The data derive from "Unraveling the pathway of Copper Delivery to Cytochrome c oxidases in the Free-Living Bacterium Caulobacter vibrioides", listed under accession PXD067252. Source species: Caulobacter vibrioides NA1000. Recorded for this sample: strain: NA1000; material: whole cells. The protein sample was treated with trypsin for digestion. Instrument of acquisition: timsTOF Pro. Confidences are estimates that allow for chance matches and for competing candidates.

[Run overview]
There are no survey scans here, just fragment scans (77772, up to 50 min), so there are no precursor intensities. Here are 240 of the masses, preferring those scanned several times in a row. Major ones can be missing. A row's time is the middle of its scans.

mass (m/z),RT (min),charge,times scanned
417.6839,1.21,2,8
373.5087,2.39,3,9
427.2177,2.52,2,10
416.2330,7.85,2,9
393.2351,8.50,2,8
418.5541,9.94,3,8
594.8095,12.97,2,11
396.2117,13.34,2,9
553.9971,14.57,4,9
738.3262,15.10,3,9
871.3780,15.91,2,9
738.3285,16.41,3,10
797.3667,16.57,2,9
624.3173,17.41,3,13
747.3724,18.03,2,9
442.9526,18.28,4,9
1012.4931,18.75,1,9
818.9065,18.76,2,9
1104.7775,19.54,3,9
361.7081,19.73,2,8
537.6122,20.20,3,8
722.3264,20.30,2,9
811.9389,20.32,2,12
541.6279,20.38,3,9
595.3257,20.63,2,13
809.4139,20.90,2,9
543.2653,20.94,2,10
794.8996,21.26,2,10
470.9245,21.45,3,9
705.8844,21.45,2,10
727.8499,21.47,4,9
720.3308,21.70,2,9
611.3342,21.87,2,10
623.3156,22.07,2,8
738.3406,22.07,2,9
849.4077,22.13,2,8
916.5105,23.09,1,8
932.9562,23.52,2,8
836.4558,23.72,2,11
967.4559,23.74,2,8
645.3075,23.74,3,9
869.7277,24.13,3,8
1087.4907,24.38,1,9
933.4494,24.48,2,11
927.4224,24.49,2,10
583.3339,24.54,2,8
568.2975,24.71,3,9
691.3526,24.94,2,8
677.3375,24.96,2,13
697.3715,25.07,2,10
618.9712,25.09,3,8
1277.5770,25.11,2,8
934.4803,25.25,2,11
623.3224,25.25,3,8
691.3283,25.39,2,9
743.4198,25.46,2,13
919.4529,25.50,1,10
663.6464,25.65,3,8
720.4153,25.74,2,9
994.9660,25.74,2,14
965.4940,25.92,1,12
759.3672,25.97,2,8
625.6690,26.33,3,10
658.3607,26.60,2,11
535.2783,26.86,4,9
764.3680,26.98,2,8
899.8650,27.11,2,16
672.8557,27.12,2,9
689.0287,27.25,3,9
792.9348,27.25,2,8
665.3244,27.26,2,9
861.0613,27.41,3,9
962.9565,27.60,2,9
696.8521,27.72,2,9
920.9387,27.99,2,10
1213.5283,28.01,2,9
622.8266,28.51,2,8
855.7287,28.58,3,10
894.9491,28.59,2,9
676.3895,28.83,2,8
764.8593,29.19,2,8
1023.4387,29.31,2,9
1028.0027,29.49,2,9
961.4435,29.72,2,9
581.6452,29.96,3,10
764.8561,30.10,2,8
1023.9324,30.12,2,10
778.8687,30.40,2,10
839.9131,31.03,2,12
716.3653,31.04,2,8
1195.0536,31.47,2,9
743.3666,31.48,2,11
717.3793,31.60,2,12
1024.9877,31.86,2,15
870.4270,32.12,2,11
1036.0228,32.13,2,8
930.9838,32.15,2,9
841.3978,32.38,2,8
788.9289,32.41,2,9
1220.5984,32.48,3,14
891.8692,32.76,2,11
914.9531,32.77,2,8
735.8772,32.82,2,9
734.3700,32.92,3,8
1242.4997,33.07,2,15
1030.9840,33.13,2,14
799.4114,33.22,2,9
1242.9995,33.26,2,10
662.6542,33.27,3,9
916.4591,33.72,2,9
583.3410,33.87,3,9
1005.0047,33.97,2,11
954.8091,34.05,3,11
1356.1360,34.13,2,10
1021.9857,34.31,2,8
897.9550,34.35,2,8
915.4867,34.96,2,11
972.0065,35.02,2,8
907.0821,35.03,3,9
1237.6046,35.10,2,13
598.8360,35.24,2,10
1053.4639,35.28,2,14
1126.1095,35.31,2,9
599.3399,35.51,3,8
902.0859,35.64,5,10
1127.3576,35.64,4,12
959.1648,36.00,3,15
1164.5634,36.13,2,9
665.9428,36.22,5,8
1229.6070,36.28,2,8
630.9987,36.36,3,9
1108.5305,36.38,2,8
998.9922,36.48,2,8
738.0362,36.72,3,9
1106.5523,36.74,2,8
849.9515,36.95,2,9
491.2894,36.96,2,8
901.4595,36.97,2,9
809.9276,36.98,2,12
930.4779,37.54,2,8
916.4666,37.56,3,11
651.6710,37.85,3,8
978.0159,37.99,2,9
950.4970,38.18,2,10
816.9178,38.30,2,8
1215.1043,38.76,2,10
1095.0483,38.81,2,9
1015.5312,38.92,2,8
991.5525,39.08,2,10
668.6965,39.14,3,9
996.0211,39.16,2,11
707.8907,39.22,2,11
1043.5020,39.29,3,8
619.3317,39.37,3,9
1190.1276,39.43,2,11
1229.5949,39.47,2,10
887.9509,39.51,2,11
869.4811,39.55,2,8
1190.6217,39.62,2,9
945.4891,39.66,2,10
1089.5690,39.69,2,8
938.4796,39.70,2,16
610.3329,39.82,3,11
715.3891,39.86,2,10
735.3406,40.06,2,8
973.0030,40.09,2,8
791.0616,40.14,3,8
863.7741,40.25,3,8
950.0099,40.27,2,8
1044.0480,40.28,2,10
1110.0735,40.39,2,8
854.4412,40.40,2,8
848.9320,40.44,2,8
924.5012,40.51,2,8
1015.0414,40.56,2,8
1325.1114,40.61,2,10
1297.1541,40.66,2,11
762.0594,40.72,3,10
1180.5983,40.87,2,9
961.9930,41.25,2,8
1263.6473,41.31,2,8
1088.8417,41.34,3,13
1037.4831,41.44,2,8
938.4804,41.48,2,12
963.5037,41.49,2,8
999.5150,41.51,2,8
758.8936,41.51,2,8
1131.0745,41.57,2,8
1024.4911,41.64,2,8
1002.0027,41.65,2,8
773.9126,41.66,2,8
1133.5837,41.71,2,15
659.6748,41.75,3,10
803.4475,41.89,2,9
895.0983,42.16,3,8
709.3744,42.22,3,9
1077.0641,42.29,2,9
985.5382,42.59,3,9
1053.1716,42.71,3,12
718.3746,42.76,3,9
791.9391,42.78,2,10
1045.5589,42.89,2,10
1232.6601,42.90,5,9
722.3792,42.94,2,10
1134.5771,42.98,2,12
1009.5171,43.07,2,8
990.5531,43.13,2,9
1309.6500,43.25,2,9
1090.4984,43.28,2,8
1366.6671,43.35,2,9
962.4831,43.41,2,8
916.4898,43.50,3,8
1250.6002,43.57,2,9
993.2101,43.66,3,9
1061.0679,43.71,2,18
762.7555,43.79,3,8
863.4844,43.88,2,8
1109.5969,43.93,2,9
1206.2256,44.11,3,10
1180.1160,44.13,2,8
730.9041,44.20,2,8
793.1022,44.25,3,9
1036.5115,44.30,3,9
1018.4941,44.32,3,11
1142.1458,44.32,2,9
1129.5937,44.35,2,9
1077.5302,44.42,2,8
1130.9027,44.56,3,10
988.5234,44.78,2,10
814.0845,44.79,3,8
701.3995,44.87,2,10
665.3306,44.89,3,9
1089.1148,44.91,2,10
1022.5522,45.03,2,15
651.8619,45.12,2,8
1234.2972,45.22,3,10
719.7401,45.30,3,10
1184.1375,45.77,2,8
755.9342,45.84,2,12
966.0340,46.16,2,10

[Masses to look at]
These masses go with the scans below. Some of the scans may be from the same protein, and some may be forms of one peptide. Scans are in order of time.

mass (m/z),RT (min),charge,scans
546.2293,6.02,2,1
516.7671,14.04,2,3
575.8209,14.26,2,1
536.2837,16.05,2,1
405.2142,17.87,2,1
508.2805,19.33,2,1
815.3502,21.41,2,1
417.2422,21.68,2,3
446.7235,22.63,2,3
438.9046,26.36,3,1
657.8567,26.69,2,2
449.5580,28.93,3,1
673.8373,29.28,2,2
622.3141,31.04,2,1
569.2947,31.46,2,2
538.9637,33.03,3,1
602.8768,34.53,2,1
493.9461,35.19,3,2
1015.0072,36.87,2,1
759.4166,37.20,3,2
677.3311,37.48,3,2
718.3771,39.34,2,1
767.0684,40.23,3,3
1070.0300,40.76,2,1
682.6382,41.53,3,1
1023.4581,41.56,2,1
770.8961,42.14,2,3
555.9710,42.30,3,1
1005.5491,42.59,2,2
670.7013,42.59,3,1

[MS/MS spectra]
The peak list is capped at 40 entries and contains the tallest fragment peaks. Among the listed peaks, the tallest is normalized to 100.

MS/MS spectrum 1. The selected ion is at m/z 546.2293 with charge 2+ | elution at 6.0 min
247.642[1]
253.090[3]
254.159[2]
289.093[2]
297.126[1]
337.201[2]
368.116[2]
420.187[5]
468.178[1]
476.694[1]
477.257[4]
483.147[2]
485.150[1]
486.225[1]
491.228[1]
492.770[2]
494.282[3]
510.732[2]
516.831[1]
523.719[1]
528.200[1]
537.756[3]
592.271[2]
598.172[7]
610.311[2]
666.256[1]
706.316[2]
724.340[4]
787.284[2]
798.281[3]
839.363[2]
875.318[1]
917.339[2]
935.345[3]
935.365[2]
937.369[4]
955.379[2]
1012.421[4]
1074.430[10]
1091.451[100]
Fragment assignments: 253.09: b2, 368.12: b3, 420.19: y6²⁺, 477.26: y3-NH3, 483.15: b4, 494.28: y3, 598.17: b5, 706.32: y5-H2O, 724.34: y5, 839.36: y6, 917.34: b7, 937.37: y7-NH3, 1091.45: prec
Suggested sequence: HDDDDYRR, probability 99%
Source protein: Zn finger TFIIB-family transcription factor (CCNA_02595, A0A0H3CCI4)

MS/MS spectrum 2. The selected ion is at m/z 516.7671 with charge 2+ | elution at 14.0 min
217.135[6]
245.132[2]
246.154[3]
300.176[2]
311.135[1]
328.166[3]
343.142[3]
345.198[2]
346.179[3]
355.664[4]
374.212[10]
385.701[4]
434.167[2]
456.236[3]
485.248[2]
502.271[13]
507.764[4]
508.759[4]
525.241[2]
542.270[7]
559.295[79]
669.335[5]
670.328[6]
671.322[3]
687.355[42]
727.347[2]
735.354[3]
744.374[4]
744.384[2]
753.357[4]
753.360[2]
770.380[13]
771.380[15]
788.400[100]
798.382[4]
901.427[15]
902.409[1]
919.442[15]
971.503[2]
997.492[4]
Fragment assignments: 217.14: a2, 245.13: b2, 246.15: y2, 328.17: b3-H2O, 346.18: b3, 374.21: y3, 385.70: y7-H2O²⁺, 485.25: y4-NH3, 502.27: y4, 507.76: prec-H2O²⁺, 542.27: y5-NH3, 559.30: y5, 670.33: y6-NH3, 687.36: y6, 770.38: y7-H2O, 771.38: y7-NH3, 788.40: y7, 901.43: y8-H2O, 902.41: y8-NH3, 919.44: y8
Suggested sequence: LMTQGQQAR, probability 99%
Source protein: Riboflavin biosynthesis protein (CCNA_00740, A0A0H3C659)

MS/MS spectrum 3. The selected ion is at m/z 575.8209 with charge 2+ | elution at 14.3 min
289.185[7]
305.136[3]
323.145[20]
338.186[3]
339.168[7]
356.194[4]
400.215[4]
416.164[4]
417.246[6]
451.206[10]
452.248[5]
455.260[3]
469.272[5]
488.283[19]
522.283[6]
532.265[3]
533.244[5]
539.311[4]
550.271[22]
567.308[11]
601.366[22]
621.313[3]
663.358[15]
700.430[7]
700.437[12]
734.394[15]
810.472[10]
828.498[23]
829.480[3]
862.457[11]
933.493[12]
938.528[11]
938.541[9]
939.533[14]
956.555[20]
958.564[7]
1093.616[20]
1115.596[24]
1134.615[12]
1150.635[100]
Fragment assignments: 289.19: y3, 305.14: b3-H2O, 323.15: b3, 356.19: internal-QQV, 400.22: y4-NH3, 417.25: y4, 451.21: b4, 488.28: y5, 522.28: a5, 532.27: b5-H2O, 533.24: b5-NH3, 550.27: b5, 567.31: prec-NH3²⁺, 601.37: y6, 663.36: b6, 700.44: y7, 734.39: b7, 828.50: y8, 862.46: b8, 933.49: b9, 939.53: y9-NH3, 956.56: y9, 1093.62: y10, 1150.64: prec
Suggested sequence: GHQQVIAQAAK, probability 99%
Source protein: Riboflavin biosynthesis protein (CCNA_00740, A0A0H3C659)

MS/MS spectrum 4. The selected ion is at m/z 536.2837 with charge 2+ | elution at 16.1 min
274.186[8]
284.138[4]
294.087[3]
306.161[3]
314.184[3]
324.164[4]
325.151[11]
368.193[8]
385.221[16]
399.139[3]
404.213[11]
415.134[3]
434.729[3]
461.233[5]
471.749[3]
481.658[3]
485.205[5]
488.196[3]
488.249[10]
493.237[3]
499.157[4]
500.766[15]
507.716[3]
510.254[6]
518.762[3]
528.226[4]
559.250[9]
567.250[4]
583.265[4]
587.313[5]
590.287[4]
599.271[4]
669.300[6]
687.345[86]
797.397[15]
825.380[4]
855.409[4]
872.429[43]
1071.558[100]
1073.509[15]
Fragment assignments: 284.14: internal-PW, 314.18: internal-KGQ, 368.19: b4-NH3, 385.22: b4, 404.21: y4, 500.77: y9²⁺, 687.35: y6, 797.40: b7, 855.41: y8-NH3, 872.43: y8, 1071.56: prec
Suggested sequence: AKGQPWEAGK, probability 99%
Source protein: Fumarylpyruvate hydrolase (CCNA_03682, A0A0H3CE09)

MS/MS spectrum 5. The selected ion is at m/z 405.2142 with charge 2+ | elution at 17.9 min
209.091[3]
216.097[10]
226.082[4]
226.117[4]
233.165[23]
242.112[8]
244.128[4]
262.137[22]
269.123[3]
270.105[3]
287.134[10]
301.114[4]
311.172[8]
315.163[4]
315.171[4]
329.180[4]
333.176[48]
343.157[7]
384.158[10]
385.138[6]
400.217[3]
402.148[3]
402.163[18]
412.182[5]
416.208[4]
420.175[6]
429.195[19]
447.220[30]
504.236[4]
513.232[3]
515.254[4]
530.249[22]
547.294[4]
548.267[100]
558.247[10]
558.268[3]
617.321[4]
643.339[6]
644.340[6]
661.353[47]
Fragment assignments: no assignments
Suggested sequence: no reliable match

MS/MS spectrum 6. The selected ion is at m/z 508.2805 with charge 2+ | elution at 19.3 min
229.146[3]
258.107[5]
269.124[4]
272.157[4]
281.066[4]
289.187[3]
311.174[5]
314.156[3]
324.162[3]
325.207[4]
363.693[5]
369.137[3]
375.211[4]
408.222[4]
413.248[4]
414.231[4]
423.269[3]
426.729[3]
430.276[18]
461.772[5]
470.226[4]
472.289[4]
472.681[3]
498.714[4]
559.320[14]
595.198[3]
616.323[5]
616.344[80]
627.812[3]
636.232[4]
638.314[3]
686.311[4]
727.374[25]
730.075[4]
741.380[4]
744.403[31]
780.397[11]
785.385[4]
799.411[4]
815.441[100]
Fragment assignments: 258.11: internal-GEA, 272.16: b3, 363.69: y7-H2O²⁺, 408.22: y8²⁺, 413.25: y4-NH3, 430.28: y4, 559.32: y5, 616.34: y6, 727.37: y7-NH3, 744.40: y7, 815.44: y8
Suggested sequence: TVAQGEAALR, probability 99%
Source protein: Peptidase, M16 family (CCNA_03699, A0A0H3CC94)

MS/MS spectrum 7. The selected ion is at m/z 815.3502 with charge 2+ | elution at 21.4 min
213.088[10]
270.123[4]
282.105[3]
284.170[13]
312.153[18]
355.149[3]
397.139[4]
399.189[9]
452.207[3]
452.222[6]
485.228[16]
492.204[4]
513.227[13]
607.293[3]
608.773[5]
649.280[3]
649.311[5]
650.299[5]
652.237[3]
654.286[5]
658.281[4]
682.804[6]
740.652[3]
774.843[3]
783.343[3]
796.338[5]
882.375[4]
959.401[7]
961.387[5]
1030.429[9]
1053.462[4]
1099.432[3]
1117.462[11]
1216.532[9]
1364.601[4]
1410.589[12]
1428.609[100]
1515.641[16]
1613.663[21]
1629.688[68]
Fragment assignments: 213.09: internal-PD, 282.11: b3-NH3, 284.17: y2, 312.15: internal-PDV, 397.14: b4-NH3, 399.19: internal-SPDV, 513.23: b5, 608.77: y10²⁺, 783.34: prec-CH4SO²⁺, 796.34: y6, 959.40: y7, 1030.43: y8, 1053.46: y9-CH4SO, 1099.43: y9-H2O, 1117.46: y9, 1216.53: y10, 1410.59: y12-H2O, 1428.61: y12, 1515.64: y13, 1629.69: prec
Suggested sequence: NSPDVSAYM[Oxidation]YSDHK, probability 99%
Source protein: Acetyltransferase flmH (flmH, A0A0H3C854)

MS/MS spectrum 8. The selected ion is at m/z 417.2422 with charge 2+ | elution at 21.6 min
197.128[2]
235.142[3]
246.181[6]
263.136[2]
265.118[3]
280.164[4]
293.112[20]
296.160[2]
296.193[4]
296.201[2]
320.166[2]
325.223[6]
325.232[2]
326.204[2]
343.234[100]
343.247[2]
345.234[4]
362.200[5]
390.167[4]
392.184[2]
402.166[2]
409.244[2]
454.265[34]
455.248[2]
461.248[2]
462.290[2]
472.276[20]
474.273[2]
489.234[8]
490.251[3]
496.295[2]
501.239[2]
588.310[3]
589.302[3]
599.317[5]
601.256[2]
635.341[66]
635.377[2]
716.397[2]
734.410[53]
Fragment assignments: 197.13: internal-PV, 246.18: y2, 265.12: internal-YE-CO, 293.11: internal-YE, 325.22: y3-H2O, 326.20: y3-NH3, 343.23: y3, 390.17: internal-YEP, 392.18: internal-VYE, 454.27: y4-H2O, 455.25: y4-NH3, 472.28: y4, 489.23: internal-VYEP, 588.31: b5, 635.34: y5, 716.40: y6-H2O, 734.41: y6
Suggested sequence: VVYEPVK, probability 99%
Source protein: NADH-quinone oxidoreductase subunit C (nuoC, Q9A6X2)

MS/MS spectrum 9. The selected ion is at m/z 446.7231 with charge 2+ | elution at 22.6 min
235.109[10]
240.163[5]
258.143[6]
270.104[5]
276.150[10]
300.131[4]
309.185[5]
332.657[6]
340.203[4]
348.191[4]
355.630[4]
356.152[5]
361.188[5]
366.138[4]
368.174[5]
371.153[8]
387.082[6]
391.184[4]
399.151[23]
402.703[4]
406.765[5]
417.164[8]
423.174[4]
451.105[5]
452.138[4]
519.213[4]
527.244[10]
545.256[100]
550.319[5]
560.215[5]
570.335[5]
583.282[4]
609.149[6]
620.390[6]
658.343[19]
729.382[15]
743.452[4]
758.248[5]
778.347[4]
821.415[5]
Fragment assignments: 235.11: b2, 258.14: y2-H2O, 348.19: b3, 391.18: y3, 399.15: internal-PGDE, 527.24: y5-H2O, 545.26: y5, 658.34: y6, 729.38: y7
Suggested sequence: YALPGDEK, probability 99%
Source protein: NADH-quinone oxidoreductase subunit C (nuoC, Q9A6X2)

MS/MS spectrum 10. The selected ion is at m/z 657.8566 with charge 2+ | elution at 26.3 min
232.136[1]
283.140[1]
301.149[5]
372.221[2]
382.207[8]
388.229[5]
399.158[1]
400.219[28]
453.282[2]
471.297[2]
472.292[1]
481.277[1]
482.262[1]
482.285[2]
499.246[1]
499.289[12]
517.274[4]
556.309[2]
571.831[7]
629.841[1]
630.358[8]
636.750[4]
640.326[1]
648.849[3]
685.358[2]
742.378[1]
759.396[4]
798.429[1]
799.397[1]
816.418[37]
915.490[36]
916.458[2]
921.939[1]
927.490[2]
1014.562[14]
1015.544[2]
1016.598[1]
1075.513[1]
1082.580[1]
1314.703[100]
Fragment assignments: 283.14: b3-H2O, 301.15: b3, 382.21: b4-H2O, 388.23: y4, 400.22: b4, 481.28: b5-H2O, 482.26: b5-NH3, 499.29: b5, 517.27: y5, 556.31: b6, 571.83: y11²⁺, 630.36: y6, 648.85: prec-H2O²⁺, 685.36: b7, 742.38: y7-NH3, 759.40: y7, 798.43: b8, 799.40: y8-NH3, 816.42: y8, 915.49: y9, 927.49: b9, 1014.56: y10, 1314.70: prec
Suggested sequence: GDKVVGEIEGVGR, probability 99%
Source protein: Fumarylpyruvate hydrolase (CCNA_03682, A0A0H3CE09)

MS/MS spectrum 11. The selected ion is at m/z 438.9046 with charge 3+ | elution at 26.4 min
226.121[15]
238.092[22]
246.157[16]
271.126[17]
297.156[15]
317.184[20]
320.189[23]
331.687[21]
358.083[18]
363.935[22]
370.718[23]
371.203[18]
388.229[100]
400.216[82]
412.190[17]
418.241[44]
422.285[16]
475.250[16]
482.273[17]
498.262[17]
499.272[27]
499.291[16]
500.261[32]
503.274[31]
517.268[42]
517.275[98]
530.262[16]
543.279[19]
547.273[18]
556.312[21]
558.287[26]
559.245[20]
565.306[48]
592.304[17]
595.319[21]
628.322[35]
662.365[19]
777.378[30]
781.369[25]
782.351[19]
Same neutral mass as scan 10, at another charge and at about the same time. The peaks in common include scan 10's b4, b5, b6, y4 and y5.
Fragment assignments: 371.20: y4-NH3, 388.23: y4, 400.22: b4, 499.27: y10-NH3²⁺, 499.29: b5, 517.28: y5, 556.31: b6
Suggested sequence: GDKVVGEIEGVGR, probability 90%
Source protein: Fumarylpyruvate hydrolase (CCNA_03682, A0A0H3CE09)

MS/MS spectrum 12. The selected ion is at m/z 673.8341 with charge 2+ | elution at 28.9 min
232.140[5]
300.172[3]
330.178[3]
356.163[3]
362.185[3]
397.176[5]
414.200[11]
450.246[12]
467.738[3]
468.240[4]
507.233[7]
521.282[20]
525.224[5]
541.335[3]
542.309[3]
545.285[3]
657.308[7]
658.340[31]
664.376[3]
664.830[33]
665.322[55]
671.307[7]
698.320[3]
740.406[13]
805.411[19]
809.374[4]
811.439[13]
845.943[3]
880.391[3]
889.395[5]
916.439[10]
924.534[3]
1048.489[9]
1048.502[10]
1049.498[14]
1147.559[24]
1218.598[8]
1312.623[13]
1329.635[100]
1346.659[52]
Fragment assignments: 232.14: y2, 362.19: y3-NH3, 397.18: b4-NH3, 414.20: b4, 450.25: y4, 521.28: y5, 525.22: b5-NH3, 658.34: y6, 664.83: prec-H2O²⁺, 665.32: prec-NH3²⁺, 671.31: b6-H2O, 805.41: y7, 880.39: b8-NH3, 916.44: y8-NH3, 1048.50: y9, 1147.56: y10, 1218.60: y11, 1346.66: prec
Suggested sequence: QAVDQFHAAFGR, probability 99%
Source protein: S-adenosylmethionine-dependent methyltransferase (CCNA_00065, A0A0H3C5V4)

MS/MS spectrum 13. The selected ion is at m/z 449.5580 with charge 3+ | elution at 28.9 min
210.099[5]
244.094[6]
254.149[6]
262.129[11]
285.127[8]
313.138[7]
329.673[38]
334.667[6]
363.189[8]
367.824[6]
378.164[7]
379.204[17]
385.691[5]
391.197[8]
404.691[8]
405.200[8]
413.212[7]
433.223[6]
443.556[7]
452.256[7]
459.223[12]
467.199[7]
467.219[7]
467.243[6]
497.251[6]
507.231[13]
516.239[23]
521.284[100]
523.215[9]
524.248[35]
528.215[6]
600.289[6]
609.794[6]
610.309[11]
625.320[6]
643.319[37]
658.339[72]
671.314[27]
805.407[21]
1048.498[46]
Same neutral mass as scan 12, at another charge and at about the same time. Shared peaks include scan 12's y5, y6, y7 and y9.
Fragment assignments: 244.09: internal-DQ, 329.67: y6²⁺, 379.20: y3, 404.69: b7-H2O²⁺, 433.22: y4-NH3, 443.56: prec-H2O³⁺, 467.24: y8²⁺, 516.24: y9-NH3²⁺, 521.28: y5, 524.25: b5-H2O, 528.22: internal-DQFH, 609.79: y11²⁺, 658.34: y6, 671.31: b6-H2O, 805.41: y7, 1048.50: y9
Suggested sequence: QAVDQFHAAFGR, probability 99%
Source protein: S-adenosylmethionine-dependent methyltransferase (CCNA_00065, A0A0H3C5V4)

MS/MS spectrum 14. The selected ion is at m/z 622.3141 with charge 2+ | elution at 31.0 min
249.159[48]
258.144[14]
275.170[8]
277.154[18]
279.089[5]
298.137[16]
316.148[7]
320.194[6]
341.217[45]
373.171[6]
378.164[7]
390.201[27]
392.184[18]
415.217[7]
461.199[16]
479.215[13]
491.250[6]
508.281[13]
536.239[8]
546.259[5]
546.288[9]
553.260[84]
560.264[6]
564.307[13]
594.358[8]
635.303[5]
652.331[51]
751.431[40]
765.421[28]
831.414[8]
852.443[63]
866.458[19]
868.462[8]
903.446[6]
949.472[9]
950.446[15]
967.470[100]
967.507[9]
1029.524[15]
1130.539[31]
Fragment assignments: 249.16: a2, 258.14: y2-NH3, 275.17: y2, 277.15: b2, 298.14: internal-DSL-H2O, 316.15: internal-DSL, 373.17: y3-NH3, 378.16: internal-VYD, 390.20: y3, 392.18: b3, 415.22: internal-DSLV, 461.20: b4-H2O, 479.22: b4, 491.25: internal-LVYD, 536.24: y4-NH3, 553.26: y4, 635.30: y5-NH3, 652.33: y5, 765.42: y6, 852.44: y7, 949.47: y8-H2O, 950.45: y8-NH3, 967.47: y8, 1130.54: y9
Suggested sequence: LYDSLVYDQK, probability 99%
Source protein: Peptidase, M16 family (CCNA_03699, A0A0H3CC94)
Apparently also in the isolation window: LTYDPEALPPK (2+), giving 341.22: y3, 751.43: y7, 866.46: y8, 903.45: b8, 1029.52: y9

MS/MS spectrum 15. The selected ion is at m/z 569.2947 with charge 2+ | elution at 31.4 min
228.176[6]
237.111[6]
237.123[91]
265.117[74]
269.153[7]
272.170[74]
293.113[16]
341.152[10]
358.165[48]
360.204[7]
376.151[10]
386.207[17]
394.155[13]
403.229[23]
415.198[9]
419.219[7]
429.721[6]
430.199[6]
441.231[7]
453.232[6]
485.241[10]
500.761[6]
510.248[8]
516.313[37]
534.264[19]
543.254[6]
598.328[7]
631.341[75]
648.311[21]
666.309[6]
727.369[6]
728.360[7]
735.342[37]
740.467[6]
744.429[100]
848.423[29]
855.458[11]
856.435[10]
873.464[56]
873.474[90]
Fragment assignments: 237.12: a2, 265.12: b2, 293.11: internal-YE, 376.15: b3-H2O, 386.21: y4-NH3, 394.16: b3, 403.23: y4, 510.25: y9-NH3²⁺, 516.31: y5, 631.34: y6, 735.34: b6, 744.43: y7, 855.46: y8-H2O, 856.44: y8-NH3, 873.46: y8
Suggested sequence: TYELDLANAK, probability 99%
Source protein: DUF4139 domain-containing protein (CCNA_01089, A0A0H3C7A5)

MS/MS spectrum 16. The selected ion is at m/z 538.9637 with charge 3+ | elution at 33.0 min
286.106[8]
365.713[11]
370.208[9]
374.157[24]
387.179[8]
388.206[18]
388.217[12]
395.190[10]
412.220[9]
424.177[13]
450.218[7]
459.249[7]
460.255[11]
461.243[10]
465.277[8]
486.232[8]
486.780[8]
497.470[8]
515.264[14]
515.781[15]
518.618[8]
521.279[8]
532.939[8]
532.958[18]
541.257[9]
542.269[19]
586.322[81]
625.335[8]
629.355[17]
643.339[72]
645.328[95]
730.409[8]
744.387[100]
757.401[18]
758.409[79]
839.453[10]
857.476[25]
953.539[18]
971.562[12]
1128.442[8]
Fragment assignments: 388.21: b3, 459.25: b4, 486.78: b8²⁺, 532.96: prec-H2O³⁺, 586.32: y6, 625.34: y7-H2O, 643.34: y7, 645.33: b5, 744.39: y8, 758.41: b6, 839.45: y9-H2O, 857.48: y9, 953.54: y10-NH3
Suggested sequence: LHHAWLLTGPEGVGK, probability 99%
Source protein: DNA polymerase III, delta' subunit (CCNA_01899, A0A0H3C919)

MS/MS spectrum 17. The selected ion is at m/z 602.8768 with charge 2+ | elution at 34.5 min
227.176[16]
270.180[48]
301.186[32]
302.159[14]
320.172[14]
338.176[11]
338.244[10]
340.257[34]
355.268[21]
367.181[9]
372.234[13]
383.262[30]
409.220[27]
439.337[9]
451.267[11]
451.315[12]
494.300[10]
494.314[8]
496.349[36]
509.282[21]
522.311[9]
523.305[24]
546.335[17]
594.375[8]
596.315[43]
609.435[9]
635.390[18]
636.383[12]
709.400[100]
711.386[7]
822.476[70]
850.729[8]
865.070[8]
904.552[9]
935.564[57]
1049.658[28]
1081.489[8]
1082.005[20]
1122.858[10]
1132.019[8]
Fragment assignments: 227.18: internal-IL, 270.18: b3, 301.19: y3, 340.26: internal-ILL, 355.27: a4, 383.26: b4, 409.22: internal-ISHA, 451.27: internal-LISH, 496.35: b5, 509.28: y5, 596.32: y6, 609.44: b6, 709.40: y7, 822.48: y8, 904.55: b9, 935.56: y9
Suggested sequence: GVILLISHAPGK, probability 99%
Source protein: DNA polymerase III, delta' subunit (CCNA_01899, A0A0H3C919)

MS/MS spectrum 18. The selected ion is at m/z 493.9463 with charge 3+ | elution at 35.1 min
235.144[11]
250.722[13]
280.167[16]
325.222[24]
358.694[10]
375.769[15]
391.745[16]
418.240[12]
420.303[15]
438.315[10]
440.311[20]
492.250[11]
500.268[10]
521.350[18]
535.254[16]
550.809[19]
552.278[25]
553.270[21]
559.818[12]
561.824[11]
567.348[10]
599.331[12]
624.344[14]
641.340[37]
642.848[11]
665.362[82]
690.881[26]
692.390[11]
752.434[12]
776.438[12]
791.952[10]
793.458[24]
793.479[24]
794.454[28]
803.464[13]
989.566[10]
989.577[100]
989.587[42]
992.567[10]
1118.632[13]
Fragment assignments: 325.22: internal-PVK, 535.25: y4-NH3, 550.81: y9-H2O²⁺, 552.28: y4, 559.82: y9²⁺, 641.34: y10²⁺, 665.36: y5, 690.88: y11²⁺, 776.44: y6-NH3, 793.46: y6, 989.58: y8, 1118.63: y9
Suggested sequence: VVYEPVKITEFR, probability 99%
Source protein: NADH-quinone oxidoreductase subunit C (nuoC, Q9A6X2)

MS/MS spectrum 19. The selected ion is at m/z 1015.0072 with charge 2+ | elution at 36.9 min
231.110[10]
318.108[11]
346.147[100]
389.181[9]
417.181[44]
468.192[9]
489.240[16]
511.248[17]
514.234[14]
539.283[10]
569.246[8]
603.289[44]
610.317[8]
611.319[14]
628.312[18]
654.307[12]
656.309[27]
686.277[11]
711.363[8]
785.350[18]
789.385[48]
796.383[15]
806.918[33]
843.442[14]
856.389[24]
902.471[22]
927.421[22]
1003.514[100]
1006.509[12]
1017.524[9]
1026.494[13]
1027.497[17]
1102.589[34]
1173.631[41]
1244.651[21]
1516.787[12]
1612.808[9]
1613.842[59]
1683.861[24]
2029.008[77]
Fragment assignments: 346.15: b3, 417.18: b4, 489.24: y4, 511.25: internal-PAAEAA, 514.23: b5, 603.29: y5, 628.31: a7, 656.31: b7, 785.35: b8, 789.39: y7, 806.92: y16²⁺, 856.39: b9, 902.47: y8, 927.42: b10, 1003.51: y9, 1006.51: prec-NH3²⁺, 1026.49: b11, 1102.59: y10, 1173.63: y11, 1244.65: y12, 1612.81: y16, 1683.86: y17, 2029.01: prec
Suggested sequence: VMDAPAAEAAVTLSVNGQER, probability 99%
Source protein: Fumarylpyruvate hydrolase (CCNA_03682, A0A0H3CE09)

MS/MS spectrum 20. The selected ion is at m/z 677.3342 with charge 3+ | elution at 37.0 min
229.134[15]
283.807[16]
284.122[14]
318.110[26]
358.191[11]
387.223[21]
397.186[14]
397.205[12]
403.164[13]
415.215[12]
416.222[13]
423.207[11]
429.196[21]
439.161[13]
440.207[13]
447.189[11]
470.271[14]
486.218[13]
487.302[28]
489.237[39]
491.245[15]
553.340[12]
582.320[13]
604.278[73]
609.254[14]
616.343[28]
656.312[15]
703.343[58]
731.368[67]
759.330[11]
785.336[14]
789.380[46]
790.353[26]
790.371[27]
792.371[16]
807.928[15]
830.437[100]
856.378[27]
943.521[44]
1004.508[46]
Compared with scan 19, the neutral mass is about 0.98 Da heavier. The peaks in common include that scan's b7, b8, b9 and y4. Moved by the same mass: that scan's y5 to 604.28, y7 to 790.37, y9 to 1004.51.
Fragment assignments: 489.24: y4, 604.28: y5, 656.31: b7, 703.34: y6, 785.34: b8, 790.37: y7, 856.38: b9, 1004.51: y9
Suggested sequence: VMDAPAAEAAVTLSVN[Deamidated]GQER, probability 90%
Source protein: Fumarylpyruvate hydrolase (CCNA_03682, A0A0H3CE09)

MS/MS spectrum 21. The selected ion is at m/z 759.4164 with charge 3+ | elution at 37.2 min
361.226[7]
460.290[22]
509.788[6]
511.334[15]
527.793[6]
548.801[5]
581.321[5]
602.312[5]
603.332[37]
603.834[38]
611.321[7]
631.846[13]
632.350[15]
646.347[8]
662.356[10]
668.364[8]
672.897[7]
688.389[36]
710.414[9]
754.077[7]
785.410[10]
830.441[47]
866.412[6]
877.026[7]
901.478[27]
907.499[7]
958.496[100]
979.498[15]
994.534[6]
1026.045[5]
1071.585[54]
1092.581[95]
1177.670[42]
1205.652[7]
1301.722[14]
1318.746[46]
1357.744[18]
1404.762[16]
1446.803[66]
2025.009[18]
Fragment assignments: 361.23: y3, 460.29: y4, 511.33: b5, 603.33: b12²⁺, 603.83: b12²⁺ 13C, 662.36: y6, 688.39: b14²⁺, 830.44: y8, 901.48: y9, 907.50: b9, 958.50: y10, 1071.59: y11, 1092.58: b11, 1177.67: a12, 1205.65: b12, 1301.72: b13-NH3, 1318.75: b13, 1357.74: b14-H2O, 1446.80: b15
Suggested sequence: LLGARPDPSQGLLGAAPSDVVSR, probability 90%
Source protein: DNA polymerase III, delta' subunit (CCNA_01899, A0A0H3C919)

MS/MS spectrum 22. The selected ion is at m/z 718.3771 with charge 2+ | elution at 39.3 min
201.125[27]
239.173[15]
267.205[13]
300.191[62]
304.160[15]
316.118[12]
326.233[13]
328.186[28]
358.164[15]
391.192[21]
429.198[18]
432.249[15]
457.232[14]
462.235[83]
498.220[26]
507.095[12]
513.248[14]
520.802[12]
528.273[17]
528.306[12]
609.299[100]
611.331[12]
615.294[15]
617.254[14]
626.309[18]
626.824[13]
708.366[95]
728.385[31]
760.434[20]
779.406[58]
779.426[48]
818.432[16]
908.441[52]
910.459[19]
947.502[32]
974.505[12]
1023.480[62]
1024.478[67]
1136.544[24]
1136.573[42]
Fragment assignments: 201.13: b2, 300.19: b3, 304.16: y2, 328.19: internal-VID, 358.16: internal-IDE, 391.19: y3, 429.20: internal-IDEA, 457.23: internal-VIDE, 462.24: y4, 528.31: b5, 609.30: y5, 708.37: y6, 728.39: b7, 779.41: y7, 908.44: y8, 974.51: b9, 1023.48: y9, 1024.48: y9 13C, 1136.54: y10
Suggested sequence: SLVIDEAVFASER, probability 99%
Source protein: Peptidase, M16 family (CCNA_03699, A0A0H3CC94)

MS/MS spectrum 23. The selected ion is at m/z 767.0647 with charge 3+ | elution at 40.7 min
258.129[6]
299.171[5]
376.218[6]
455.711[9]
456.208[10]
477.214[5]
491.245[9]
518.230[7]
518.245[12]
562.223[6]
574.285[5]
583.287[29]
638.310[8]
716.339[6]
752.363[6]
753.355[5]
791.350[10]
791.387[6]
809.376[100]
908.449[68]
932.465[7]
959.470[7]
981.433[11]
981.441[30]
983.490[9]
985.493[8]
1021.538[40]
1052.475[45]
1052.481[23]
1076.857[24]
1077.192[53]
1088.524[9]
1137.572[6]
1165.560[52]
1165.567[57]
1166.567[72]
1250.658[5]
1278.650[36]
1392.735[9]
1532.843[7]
Fragment assignments: 376.22: y3, 455.71: b7²⁺, 491.25: y4, 518.23: b9-NH3²⁺, 574.29: b10-H2O²⁺, 583.29: b10²⁺, 638.31: y5, 752.36: y6, 809.38: y7, 908.45: y8, 981.44: b8, 1021.54: y9, 1052.48: b9, 1137.57: a10, 1165.56: b10, 1166.57: b10 13C, 1250.66: a11, 1278.65: b11
Suggested sequence: TYYRPDNAALIIVGNFDQTK, probability 99%
Source protein: Peptidase, M16 family (CCNA_03699, A0A0H3CC94)

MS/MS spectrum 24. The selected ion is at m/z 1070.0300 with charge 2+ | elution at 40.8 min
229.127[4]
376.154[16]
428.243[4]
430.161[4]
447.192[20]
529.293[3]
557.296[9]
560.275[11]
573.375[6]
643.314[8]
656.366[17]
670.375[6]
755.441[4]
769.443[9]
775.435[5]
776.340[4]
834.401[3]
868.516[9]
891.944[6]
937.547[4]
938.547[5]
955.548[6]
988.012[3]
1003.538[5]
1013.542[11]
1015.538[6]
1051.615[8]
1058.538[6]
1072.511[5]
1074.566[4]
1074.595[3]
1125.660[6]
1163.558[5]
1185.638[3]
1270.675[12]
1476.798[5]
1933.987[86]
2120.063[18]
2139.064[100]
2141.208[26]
Fragment assignments: 229.13: y2-NH3, 376.15: b3, 447.19: b4, 560.28: b5, 573.38: y5, 643.31: b6-H2O, 775.44: y7, 776.34: b7, 988.01: y19-NH3²⁺, 1003.54: y9, 1072.51: b11-CH4SO, 1074.57: y10
Suggested sequence: M[Oxidation]DLALTDTTSALDSDTLIAR, probability 90%
Source protein: tRNA-specific 2-thiouridylase MnmA (mnmA, A0A0H3C6U5)
Apparently also in the isolation window: GVATEVVIVSIGPAQAQETIR (2+), giving 557.30: b6, 656.37: b7, 769.44: b8, 868.52: b9, 955.55: b10, 1013.54: y9, 1270.68: y12

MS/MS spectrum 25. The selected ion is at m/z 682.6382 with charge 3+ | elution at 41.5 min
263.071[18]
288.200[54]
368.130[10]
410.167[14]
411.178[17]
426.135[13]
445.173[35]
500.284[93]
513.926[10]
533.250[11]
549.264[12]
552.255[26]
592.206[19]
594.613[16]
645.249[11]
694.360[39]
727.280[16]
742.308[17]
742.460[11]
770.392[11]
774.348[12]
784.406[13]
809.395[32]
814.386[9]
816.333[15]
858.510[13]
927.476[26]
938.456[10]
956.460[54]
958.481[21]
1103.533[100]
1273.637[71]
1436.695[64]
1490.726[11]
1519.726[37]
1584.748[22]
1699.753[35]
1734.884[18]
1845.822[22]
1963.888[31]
Fragment assignments: 263.07: internal-DM[Oxidation], 288.20: y2, 368.13: internal-M[Oxidation]YG, 426.14: internal-DM[Oxidation]Y, 445.17: b4-H2O, 500.28: y4, 592.21: b5-H2O, 694.36: y6, 809.40: y7, 938.46: y8-H2O, 956.46: y8, 1103.53: y9, 1273.64: y11, 1436.70: y12, 1519.73: y13-CH4SO, 1845.82: y15
Suggested sequence: EAFDM[Oxidation]YGIFFDGHPDLR, probability 99%
Source protein: NADH-quinone oxidoreductase subunit C (nuoC, Q9A6X2)

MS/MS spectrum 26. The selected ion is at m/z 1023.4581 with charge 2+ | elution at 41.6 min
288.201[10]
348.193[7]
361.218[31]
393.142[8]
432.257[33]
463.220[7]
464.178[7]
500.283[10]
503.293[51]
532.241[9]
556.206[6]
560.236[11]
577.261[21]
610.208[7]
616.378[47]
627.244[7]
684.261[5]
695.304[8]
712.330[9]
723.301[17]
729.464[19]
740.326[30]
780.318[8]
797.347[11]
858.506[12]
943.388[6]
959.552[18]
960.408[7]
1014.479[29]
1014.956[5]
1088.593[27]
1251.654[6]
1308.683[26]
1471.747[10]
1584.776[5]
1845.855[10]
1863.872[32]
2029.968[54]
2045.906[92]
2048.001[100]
The same neutral mass as scan 25, at another charge and at about the same time. The peaks in common include scan 25's y2, y4 and y15.
Fragment assignments: 288.20: y2, 500.28: y4, 610.21: b5, 943.39: b8, 1014.96: prec-NH3²⁺, 1845.86: y15, 2045.91: prec
Suggested sequence: EAFDM[Oxidation]YGIFFDGHPDLR, probability 90%
Source protein: NADH-quinone oxidoreductase subunit C (nuoC, Q9A6X2)

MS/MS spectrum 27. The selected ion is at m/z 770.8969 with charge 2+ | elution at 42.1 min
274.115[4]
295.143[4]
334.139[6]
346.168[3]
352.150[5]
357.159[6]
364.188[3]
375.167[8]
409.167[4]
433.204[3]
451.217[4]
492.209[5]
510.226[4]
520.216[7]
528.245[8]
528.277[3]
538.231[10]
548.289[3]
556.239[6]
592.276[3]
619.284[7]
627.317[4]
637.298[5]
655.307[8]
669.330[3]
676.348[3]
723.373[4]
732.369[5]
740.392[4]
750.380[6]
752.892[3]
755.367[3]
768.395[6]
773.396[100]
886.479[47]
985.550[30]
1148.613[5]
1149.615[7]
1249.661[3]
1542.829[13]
Fragment assignments: 274.12: b3-H2O, 334.14: internal-STY-H2O, 352.15: internal-STY, 357.16: internal-PQM, 364.19: internal-TYV, 375.17: b4-H2O, 451.22: internal-STYV, 528.25: a5, 538.23: b5-H2O, 548.29: y4, 556.24: b5, 627.32: a6, 637.30: b6-H2O, 655.31: b6, 676.35: y5, 740.39: a7, 750.38: b7-H2O, 768.40: b7, 773.40: y6, 886.48: y7, 985.55: y8, 1148.61: y9, 1149.62: y9 13C, 1249.66: y10
Suggested sequence: GFSTYVLPQMLER, probability 99%
Source protein: S-adenosylmethionine-dependent methyltransferase (CCNA_00065, A0A0H3C5V4)

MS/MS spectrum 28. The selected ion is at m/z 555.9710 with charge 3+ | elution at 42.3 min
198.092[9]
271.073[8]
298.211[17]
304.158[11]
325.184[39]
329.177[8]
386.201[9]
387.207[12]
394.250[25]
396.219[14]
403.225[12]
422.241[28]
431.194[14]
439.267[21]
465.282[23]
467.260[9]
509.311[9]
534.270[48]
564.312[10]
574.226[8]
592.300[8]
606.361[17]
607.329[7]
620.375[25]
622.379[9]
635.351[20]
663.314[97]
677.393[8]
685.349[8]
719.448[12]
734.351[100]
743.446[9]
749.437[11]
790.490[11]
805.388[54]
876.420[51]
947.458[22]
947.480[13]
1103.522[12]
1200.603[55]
Fragment assignments: 298.21: b3, 304.16: y2, 325.18: internal-APGV, 386.20: y3-NH3, 403.23: y3, 422.24: internal-PAPGV, 431.19: internal-AEMV, 467.26: internal-PGVAAA, 534.27: y4, 592.30: y12-NH3²⁺, 620.38: b7, 663.31: y5, 719.45: b8, 734.35: y6, 790.49: b9, 805.39: y7, 876.42: y8, 947.46: y9, 1200.60: y12
Suggested sequence: LAIPAPGVAAAAEMVER, probability 99%
Source protein: DNA polymerase III, delta' subunit (CCNA_01899, A0A0H3C919)

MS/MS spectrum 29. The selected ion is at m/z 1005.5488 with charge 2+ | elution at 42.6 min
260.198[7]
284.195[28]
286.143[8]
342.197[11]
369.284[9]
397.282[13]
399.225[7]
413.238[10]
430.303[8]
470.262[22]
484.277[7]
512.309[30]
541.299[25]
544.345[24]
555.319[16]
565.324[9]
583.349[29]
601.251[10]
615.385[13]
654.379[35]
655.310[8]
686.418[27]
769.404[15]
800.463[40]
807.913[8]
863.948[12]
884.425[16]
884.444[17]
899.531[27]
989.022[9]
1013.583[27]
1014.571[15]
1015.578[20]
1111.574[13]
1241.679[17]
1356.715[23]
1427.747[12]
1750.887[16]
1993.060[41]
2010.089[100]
Fragment assignments: 260.20: y2, 284.20: b3, 369.28: a4, 397.28: b4, 413.24: internal-AIID, 430.30: y4, 512.31: b5, 544.35: y5, 555.32: y11-NH3²⁺, 565.32: b6-H2O, 583.35: b6, 615.39: y6, 654.38: b7, 686.42: y7, 769.40: b8, 800.46: y8, 863.95: y17²⁺, 884.44: b9, 899.53: y9, 1013.58: y10, 1111.57: b11, 1241.68: y12, 1356.72: y13, 1427.75: y14, 1750.89: b18, 2010.09: prec
Suggested sequence: VAIIDAADDLNVNAANAVLK, probability 99%
Source protein: DNA polymerase III, delta' subunit (CCNA_01899, A0A0H3C919)

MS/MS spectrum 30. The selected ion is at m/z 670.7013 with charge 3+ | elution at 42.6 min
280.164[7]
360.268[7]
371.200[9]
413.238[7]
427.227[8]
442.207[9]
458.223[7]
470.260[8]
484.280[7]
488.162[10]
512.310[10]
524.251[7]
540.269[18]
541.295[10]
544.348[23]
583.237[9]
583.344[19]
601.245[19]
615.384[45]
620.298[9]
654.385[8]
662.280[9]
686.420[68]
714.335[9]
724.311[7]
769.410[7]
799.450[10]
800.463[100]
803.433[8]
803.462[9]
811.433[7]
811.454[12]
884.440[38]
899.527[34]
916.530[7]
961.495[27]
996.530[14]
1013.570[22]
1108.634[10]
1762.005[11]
Same neutral mass as scan 29, in a different charge state and at about the same time. Recurring here: that scan's b8, b9, y5, y6, y7, y8, y9 and y10.
Fragment assignments: 413.24: internal-AIID, 512.31: b5, 544.35: y5, 583.34: b6, 615.38: y6, 654.39: b7, 686.42: y7, 769.41: b8, 800.46: y8, 884.44: b9, 899.53: y9, 996.53: y10-NH3, 1013.57: y10
Suggested sequence: VAIIDAADDLNVNAANAVLK, probability 99%
Source protein: DNA polymerase III, delta' subunit (CCNA_01899, A0A0H3C919)

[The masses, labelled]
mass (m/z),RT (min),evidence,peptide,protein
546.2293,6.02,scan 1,HDDDDYRR,Zn finger TFIIB-family transcription factor (A0A0H3CCI4)
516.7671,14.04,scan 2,LMTQGQQAR,Riboflavin biosynthesis protein (A0A0H3C659)
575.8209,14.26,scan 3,GHQQVIAQAAK,Riboflavin biosynthesis protein (A0A0H3C659)
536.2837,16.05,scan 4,AKGQPWEAGK,Fumarylpyruvate hydrolase (A0A0H3CE09)
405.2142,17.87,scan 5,unknown,-
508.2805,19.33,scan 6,TVAQGEAALR,"Peptidase, M16 family (A0A0H3CC94)"
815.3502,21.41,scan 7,NSPDVSAYM[Oxidation]YSDHK,flmH
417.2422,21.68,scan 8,VVYEPVK,nuoC
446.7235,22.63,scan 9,YALPGDEK,nuoC
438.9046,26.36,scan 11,GDKVVGEIEGVGR,Fumarylpyruvate hydrolase (A0A0H3CE09)
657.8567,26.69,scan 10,GDKVVGEIEGVGR,Fumarylpyruvate hydrolase (A0A0H3CE09)
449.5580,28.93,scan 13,QAVDQFHAAFGR,S-adenosylmethionine-dependent methyltransferase (A0A0H3C5V4)
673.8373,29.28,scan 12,QAVDQFHAAFGR,S-adenosylmethionine-dependent methyltransferase (A0A0H3C5V4)
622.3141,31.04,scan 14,LYDSLVYDQK,"Peptidase, M16 family (A0A0H3CC94)"
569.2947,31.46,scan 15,TYELDLANAK,DUF4139 domain-containing protein (A0A0H3C7A5)
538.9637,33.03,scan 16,LHHAWLLTGPEGVGK,"DNA polymerase III, delta' subunit (A0A0H3C919)"
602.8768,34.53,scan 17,GVILLISHAPGK,"DNA polymerase III, delta' subunit (A0A0H3C919)"
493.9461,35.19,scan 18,VVYEPVKITEFR,nuoC
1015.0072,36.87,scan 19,VMDAPAAEAAVTLSVNGQER,Fumarylpyruvate hydrolase (A0A0H3CE09)
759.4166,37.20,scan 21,LLGARPDPSQGLLGAAPSDVVSR,"DNA polymerase III, delta' subunit (A0A0H3C919)"
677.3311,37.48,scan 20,VMDAPAAEAAVTLSVN[Deamidated]GQER,Fumarylpyruvate hydrolase (A0A0H3CE09)
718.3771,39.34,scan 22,SLVIDEAVFASER,"Peptidase, M16 family (A0A0H3CC94)"
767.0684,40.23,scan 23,TYYRPDNAALIIVGNFDQTK,"Peptidase, M16 family (A0A0H3CC94)"
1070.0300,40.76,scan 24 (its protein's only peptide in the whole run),M[Oxidation]DLALTDTTSALDSDTLIAR,mnmA (rests on one peptide)
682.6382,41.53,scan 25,EAFDM[Oxidation]YGIFFDGHPDLR,nuoC
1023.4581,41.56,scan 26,EAFDM[Oxidation]YGIFFDGHPDLR,nuoC
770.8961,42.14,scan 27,GFSTYVLPQMLER,S-adenosylmethionine-dependent methyltransferase (A0A0H3C5V4)
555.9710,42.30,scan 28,LAIPAPGVAAAAEMVER,"DNA polymerase III, delta' subunit (A0A0H3C919)"
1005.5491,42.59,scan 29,VAIIDAADDLNVNAANAVLK,"DNA polymerase III, delta' subunit (A0A0H3C919)"
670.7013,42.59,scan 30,VAIIDAADDLNVNAANAVLK,"DNA polymerase III, delta' subunit (A0A0H3C919)"

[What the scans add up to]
- Scans 2 and 3: 2 peptides of Riboflavin biosynthesis protein (CCNA_00740, A0A0H3C659). These scans cover residues 32-42 and 73-81 of its 313 residues.
- Scans 4, 10, 11, 19 and 20: 3 peptides of Fumarylpyruvate hydrolase (CCNA_03682, A0A0H3CE09). These scans cover residues 122-131, 144-163 and 208-220 of its 226 residues.
- Scans 6, 14, 22 and 23: 4 peptides of Peptidase, M16 family (CCNA_03699, A0A0H3CC94). These scans cover residues 151-163, 222-241, 320-329 and 358-367 of its 948 residues.
- Scans 8, 9, 18, 25 and 26: 4 peptides of NADH-quinone oxidoreductase subunit C (nuoC, Q9A6X2). These scans cover residues 114-130, 164-175 and 188-195 of its 197 residues.
- Scans 12, 13 and 27: 2 peptides of S-adenosylmethionine-dependent methyltransferase (CCNA_00065, A0A0H3C5V4). These scans cover residues 159-171 and 225-236 of its 257 residues.
- Scans 16, 17, 21, 28, 29 and 30: 5 peptides of DNA polymerase III, delta' subunit (CCNA_01899, A0A0H3C919). These scans cover residues 33-47, 58-80, 129-148, 157-168 and 180-196 of its 336 residues.